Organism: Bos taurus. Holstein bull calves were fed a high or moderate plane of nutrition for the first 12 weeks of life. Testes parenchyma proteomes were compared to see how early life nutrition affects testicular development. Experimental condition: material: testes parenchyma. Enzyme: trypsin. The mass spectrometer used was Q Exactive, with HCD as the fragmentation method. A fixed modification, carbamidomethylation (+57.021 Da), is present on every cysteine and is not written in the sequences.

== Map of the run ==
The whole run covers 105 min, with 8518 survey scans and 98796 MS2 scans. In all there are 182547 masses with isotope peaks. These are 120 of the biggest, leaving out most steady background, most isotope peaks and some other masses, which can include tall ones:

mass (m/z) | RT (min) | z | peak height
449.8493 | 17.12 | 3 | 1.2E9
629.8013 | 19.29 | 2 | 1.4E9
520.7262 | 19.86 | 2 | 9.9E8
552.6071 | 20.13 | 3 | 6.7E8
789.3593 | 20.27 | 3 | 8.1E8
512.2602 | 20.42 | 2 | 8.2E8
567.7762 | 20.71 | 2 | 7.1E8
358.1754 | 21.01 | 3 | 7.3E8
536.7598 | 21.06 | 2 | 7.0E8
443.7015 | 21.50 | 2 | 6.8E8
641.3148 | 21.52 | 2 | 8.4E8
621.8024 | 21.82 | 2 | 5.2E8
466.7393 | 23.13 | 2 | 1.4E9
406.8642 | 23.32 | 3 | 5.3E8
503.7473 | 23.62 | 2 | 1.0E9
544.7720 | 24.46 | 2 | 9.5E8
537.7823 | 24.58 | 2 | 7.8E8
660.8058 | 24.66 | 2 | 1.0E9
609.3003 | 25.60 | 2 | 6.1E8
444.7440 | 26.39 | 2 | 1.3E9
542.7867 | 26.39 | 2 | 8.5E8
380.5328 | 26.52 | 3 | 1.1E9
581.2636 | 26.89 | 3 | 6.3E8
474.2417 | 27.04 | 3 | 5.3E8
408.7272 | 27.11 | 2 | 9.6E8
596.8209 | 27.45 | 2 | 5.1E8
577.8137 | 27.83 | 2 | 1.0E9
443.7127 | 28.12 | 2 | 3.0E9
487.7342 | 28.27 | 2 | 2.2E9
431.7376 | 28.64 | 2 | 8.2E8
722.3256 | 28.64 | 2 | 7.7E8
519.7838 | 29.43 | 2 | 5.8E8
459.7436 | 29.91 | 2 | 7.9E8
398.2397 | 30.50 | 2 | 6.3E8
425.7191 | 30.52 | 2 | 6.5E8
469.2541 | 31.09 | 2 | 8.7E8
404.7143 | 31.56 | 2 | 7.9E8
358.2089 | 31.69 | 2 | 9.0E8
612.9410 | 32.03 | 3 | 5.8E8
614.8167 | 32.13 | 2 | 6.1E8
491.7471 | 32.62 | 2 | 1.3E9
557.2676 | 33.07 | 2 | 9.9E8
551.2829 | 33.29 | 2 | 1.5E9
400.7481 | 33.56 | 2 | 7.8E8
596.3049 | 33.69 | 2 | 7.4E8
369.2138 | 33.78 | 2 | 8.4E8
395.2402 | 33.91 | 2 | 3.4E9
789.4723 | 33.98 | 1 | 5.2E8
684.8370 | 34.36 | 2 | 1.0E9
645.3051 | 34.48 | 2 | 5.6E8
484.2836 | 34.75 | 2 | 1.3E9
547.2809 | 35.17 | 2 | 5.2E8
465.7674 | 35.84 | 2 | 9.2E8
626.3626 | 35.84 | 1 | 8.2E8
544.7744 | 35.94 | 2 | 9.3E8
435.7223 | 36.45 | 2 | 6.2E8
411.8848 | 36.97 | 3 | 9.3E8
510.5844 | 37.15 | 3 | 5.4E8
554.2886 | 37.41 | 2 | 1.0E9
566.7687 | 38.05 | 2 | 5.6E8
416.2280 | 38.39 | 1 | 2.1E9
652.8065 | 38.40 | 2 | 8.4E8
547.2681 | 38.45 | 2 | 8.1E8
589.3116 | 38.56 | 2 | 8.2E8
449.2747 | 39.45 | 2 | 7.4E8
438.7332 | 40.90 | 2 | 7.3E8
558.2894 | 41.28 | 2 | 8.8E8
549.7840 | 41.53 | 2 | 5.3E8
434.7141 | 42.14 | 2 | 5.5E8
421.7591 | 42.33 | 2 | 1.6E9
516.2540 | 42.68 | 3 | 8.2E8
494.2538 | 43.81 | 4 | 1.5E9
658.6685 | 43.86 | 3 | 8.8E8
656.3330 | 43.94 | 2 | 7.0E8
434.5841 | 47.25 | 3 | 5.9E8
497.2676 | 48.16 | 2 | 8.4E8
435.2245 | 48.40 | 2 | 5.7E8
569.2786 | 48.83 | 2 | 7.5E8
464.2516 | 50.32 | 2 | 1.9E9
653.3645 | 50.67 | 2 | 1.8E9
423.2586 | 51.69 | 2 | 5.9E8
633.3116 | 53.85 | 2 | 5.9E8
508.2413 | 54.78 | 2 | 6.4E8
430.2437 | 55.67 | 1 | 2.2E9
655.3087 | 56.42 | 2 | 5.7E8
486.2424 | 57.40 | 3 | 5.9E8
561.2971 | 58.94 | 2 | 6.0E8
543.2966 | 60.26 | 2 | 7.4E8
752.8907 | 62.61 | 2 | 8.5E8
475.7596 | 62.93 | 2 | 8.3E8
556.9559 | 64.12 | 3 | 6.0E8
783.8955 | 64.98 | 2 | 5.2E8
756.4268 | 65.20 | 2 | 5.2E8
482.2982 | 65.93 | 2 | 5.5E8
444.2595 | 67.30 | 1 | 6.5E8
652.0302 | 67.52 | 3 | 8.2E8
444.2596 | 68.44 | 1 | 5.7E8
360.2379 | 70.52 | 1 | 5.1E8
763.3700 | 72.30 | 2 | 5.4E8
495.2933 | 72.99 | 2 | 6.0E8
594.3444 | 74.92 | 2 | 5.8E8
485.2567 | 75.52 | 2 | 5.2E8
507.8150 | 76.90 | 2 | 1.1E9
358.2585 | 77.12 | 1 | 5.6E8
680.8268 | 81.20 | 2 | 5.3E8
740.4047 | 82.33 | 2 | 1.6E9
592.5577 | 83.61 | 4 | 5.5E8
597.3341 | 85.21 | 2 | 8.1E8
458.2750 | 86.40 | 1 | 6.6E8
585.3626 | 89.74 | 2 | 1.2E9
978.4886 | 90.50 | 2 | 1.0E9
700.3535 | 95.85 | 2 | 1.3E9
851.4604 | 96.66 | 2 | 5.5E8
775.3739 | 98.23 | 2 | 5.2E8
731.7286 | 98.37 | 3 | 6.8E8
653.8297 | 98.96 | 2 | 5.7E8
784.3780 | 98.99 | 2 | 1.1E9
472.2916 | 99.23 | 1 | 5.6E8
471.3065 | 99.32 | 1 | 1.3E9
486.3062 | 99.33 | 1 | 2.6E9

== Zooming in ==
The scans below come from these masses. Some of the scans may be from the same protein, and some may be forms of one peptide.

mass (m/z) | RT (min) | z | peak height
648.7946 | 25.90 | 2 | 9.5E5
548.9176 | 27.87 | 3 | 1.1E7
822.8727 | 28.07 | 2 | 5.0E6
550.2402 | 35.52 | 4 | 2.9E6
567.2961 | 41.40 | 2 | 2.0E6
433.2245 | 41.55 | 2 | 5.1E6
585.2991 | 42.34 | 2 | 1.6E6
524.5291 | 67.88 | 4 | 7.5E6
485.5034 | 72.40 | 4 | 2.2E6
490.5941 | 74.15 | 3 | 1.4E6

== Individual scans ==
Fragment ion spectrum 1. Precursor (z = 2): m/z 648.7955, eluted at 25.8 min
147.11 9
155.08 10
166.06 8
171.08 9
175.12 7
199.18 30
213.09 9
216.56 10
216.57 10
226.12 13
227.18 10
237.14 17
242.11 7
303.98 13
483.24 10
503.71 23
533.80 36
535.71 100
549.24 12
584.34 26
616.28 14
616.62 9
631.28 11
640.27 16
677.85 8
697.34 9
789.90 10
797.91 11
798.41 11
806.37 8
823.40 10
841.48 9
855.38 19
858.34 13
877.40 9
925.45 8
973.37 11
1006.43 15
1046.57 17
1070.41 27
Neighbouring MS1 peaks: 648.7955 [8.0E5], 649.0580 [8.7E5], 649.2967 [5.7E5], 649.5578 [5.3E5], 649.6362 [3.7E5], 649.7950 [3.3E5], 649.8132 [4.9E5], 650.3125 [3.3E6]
Ions assigned: 147.11 = y1 | 199.18 = a2 | 227.18 = b2 | 503.71 = y9-CH4SO(2+) | 535.71 = y9(2+) | 640.27 = precursor-NH3(2+) | 858.34 = y7 | 973.37 = y8 | 1070.41 = y9
Match: IIPDCSM[+15.9949]ESTK 0.90

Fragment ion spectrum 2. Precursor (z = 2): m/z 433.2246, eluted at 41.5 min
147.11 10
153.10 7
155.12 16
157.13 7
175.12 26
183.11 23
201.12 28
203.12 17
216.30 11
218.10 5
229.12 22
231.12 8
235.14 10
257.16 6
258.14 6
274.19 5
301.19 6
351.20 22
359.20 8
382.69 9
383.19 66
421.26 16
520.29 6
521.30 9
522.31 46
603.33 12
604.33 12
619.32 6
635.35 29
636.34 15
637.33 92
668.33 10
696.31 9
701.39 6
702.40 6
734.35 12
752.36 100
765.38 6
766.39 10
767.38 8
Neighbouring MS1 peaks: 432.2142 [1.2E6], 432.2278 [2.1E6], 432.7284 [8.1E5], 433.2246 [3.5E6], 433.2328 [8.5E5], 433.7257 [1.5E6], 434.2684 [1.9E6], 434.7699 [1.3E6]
Ions assigned: 175.12 = y1 | 201.12 = a2 | 229.12 = b2 | 257.16 = y2-NH3 | 274.19 = y2 | 421.26 = y3 | 522.31 = y4 | 619.32 = y5-H2O | 637.33 = y5 | 734.35 = y6-H2O | 752.36 = y6
Match: LDDTFVR 0.99

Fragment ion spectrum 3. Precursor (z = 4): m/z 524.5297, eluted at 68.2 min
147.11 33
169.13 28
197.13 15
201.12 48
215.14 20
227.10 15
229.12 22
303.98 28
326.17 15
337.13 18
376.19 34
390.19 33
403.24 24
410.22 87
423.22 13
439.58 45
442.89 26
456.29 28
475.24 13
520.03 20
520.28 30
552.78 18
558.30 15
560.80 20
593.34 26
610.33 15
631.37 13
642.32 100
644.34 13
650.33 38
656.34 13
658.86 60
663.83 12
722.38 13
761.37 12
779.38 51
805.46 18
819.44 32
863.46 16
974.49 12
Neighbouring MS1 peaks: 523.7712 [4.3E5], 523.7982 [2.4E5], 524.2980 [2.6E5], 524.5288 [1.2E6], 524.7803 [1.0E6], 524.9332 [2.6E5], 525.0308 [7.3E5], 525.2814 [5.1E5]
Ions assigned: 147.11 = y1 | 169.13 = PV-CO internal | 197.13 = PV internal | 201.12 = VE-CO internal | 229.12 = VE internal | 326.17 = PVE internal | 390.19 = b7(2+) | 423.22 = y3 | 439.58 = y11(3+) | 520.03 = precursor-H2O(4+) | 520.28 = precursor-NH3(4+) | 552.78 = b10(2+) | 558.30 = b15(3+) | 560.80 = y9(2+) | 610.33 = y10(2+) | 642.32 = b6 | 650.33 = b17(3+) | 658.86 = y11(2+) | 761.37 = b7-H2O | 779.38 = b7
Match: RLEAGDHPVELLARDFEK 0.90

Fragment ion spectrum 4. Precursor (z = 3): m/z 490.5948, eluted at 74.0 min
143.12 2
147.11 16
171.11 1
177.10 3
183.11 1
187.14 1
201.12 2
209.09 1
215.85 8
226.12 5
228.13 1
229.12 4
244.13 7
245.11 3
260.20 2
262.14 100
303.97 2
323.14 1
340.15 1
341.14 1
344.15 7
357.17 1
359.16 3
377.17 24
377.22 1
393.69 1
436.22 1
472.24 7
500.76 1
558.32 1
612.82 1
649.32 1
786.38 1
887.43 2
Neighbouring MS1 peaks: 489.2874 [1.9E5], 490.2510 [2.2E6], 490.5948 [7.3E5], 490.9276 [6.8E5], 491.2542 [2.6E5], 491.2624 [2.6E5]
Ions assigned: 147.11 = y1 | 228.13 = b2 | 260.20 = y2 | 340.15 = b3-NH3 | 357.17 = b3 | 393.69 = y6(2+) | 500.76 = y8(2+) | 612.82 = y10-H2O(2+) | 649.32 = y5 | 786.38 = y6 | 887.43 = y7
Match: LNELLTHMEELK 0.90

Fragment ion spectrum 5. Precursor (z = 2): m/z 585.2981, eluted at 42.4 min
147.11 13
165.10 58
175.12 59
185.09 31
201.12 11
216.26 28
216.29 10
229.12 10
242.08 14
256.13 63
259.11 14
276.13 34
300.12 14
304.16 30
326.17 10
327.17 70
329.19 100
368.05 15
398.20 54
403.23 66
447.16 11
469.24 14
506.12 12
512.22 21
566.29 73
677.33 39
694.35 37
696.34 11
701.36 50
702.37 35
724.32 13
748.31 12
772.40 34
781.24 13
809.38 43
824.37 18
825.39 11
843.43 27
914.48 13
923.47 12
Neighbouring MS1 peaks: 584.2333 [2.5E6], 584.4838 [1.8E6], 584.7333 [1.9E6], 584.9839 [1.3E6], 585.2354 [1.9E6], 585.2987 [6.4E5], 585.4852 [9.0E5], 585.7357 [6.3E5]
Ions assigned: 175.12 = y1 | 185.09 = b2 | 201.12 = TV internal | 256.13 = b3 | 327.17 = b4 | 329.19 = y3 | 398.20 = b5 | 469.24 = b6 | 701.36 = y7 | 772.40 = y8 | 843.43 = y9
Match: [+42.0106]-AAAAAAGTVDPGR 0.99

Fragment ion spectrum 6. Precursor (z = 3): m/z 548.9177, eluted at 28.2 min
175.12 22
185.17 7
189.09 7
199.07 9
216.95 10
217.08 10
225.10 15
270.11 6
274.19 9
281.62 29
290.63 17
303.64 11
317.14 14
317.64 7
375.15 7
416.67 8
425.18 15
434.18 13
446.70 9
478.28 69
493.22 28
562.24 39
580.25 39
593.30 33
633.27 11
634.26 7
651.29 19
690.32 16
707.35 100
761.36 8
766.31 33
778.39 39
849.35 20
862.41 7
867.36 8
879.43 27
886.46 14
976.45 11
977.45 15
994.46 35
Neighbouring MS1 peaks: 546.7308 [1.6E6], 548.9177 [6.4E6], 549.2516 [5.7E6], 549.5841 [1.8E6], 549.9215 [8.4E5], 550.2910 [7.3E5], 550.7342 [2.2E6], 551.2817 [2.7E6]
Ions assigned: 175.12 = y1 | 189.09 = DT-CO internal | 199.07 = DT-H2O internal | 217.08 = DT internal | 225.10 = b2 | 274.19 = y2 | 281.62 = b6-H2O(2+) | 290.63 = b6(2+) | 317.14 = b7-H2O(2+) | 375.15 = b8-NH3(2+) | 425.18 = b9-H2O(2+) | 434.18 = b9(2+) | 478.28 = y4 | 493.22 = b5 | 562.24 = b6-H2O | 580.25 = b6 | 593.30 = y5 | 633.27 = b7-H2O | 634.26 = b7-NH3 | 651.29 = b7 | 690.32 = y6-NH3 | 707.35 = y6 | 761.36 = y7-NH3 | 766.31 = b8 | 778.39 = y7 | 849.35 = b9-H2O | 862.41 = y8-NH3 | 867.36 = b9 | 879.43 = y8 | 976.45 = y9-H2O | 994.46 = y9
Match: HSGPNSADTANDGFVR 0.99

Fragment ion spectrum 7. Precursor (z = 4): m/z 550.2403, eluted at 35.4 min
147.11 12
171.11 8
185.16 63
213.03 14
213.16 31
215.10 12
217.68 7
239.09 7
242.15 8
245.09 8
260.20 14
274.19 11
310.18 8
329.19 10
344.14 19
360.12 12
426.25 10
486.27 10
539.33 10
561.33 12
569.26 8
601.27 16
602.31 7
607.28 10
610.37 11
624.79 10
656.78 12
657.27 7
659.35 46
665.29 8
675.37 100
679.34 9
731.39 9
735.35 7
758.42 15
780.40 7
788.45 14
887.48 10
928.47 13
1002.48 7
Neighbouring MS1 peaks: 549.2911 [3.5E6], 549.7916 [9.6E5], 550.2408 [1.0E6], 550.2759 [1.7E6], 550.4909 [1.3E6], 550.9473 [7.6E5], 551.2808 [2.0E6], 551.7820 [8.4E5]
Ions assigned: 569.26 = y10-CH4SO(2+) | 601.27 = y10(2+) | 656.78 = y11-NH3(2+) | 665.29 = y11(2+)
Match: YGDGEFTVQSTTGHCVHM[+15.9949]R 0.60

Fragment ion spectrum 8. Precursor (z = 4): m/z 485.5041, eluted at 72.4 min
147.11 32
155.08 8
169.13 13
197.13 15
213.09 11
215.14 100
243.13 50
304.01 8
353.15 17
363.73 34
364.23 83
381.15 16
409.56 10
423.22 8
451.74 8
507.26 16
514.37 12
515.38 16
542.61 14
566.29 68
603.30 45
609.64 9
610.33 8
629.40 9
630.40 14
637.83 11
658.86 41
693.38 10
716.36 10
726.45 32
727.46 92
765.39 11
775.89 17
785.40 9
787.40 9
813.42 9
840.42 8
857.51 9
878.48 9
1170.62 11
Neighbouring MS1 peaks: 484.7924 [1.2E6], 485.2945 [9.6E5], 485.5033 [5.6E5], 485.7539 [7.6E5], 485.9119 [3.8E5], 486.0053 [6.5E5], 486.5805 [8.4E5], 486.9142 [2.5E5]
Relative to scan 3, the neutral mass is about 156.10 Da lighter. Shared peaks include that scan's y1, y3 and y11(2+).
Ions assigned: 147.11 = y1 | 169.13 = PV-CO internal | 197.13 = PV internal | 215.14 = a2 | 243.13 = b2 | 381.15 = AGDH internal | 423.22 = y3 | 542.61 = y14(3+) | 566.29 = y15(3+) | 658.86 = y11(2+) | 765.39 = y6 | 813.42 = y14(2+) | 840.42 = y15-NH3(2+) | 878.48 = y7
Match: LEAGDHPVELLARDFEK 0.99

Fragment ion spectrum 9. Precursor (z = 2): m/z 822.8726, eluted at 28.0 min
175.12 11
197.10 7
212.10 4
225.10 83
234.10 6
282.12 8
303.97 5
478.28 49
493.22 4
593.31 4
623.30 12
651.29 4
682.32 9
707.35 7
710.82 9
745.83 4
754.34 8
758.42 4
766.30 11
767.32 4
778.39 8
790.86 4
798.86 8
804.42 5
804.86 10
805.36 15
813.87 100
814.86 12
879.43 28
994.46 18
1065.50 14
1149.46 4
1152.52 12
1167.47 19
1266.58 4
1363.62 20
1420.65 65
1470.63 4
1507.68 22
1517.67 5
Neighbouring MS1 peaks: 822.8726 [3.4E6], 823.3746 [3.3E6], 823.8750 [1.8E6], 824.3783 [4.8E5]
The same neutral mass as scan 6, at another charge and at about the same time. Recurring here: that scan's b8, y1, y4, y5, y6, y7, y8 and y9.
Ions assigned: 175.12 = y1 | 197.10 = a2 | 212.10 = PN internal | 225.10 = b2 | 282.12 = b3 | 478.28 = y4 | 493.22 = b5 | 593.31 = y5 | 651.29 = b7 | 682.32 = y13(2+) | 707.35 = y6 | 710.82 = y14(2+) | 745.83 = y15-NH3(2+) | 754.34 = y15(2+) | 766.30 = b8 | 778.39 = y7 | 813.87 = precursor-H2O(2+) | 879.43 = y8 | 994.46 = y9 | 1065.50 = y10 | 1149.46 = b12-H2O | 1152.52 = y11 | 1167.47 = b12 | 1266.58 = y12 | 1363.62 = y13 | 1420.65 = y14 | 1470.63 = b15 | 1507.68 = y15
Match: HSGPNSADTANDGFVR 0.99

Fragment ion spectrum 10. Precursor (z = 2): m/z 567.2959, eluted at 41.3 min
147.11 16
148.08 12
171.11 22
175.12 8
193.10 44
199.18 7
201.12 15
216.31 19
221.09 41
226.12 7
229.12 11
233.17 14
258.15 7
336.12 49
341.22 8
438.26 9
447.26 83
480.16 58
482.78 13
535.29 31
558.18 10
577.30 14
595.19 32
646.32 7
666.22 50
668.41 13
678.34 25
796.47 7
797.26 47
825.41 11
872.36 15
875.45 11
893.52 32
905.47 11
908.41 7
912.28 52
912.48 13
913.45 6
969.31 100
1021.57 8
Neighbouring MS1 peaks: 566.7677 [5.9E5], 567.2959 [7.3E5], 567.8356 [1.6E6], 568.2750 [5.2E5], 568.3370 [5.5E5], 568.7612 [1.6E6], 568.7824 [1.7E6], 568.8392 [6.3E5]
Ions assigned: 147.11 = y1 | 201.12 = a2 | 229.12 = b2 | 535.29 = y5 | 646.32 = y6-NH3 | 678.34 = b6-H2O | 905.47 = y8
Match: VEELQPGFSK 0.90

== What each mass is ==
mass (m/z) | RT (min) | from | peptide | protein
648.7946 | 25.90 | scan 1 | IIPDCSM[+15.9949]ESTK | USF1
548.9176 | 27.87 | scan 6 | HSGPNSADTANDGFVR | HNRNPF
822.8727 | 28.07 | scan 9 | HSGPNSADTANDGFVR | HNRNPF
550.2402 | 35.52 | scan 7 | YGDGEFTVQSTTGHCVHM[+15.9949]R (uncertain) | HNRNPF, if the peptide is right
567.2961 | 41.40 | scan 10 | VEELQPGFSK | RMDN2
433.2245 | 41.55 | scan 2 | LDDTFVR | DNAJC7
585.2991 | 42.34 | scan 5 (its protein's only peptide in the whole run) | [+42.0106]-AAAAAAGTVDPGR | DNPH1 (rests on one peptide)
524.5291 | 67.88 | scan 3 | RLEAGDHPVELLARDFEK | SPARC
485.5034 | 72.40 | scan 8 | LEAGDHPVELLARDFEK | SPARC
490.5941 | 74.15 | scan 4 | LNELLTHMEELK | RMDN2

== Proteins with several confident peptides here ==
- Scans 3 and 8: 2 peptides of SPARC (SPARC, P13213). These scans cover residues 205-222 of its 303 residues.
- Scans 4 and 10: 2 peptides of Regulator of microtubule dynamics protein 2 (RMDN2, Q2TBQ7). These scans cover residues 79-90 and 349-358 of its 410 residues.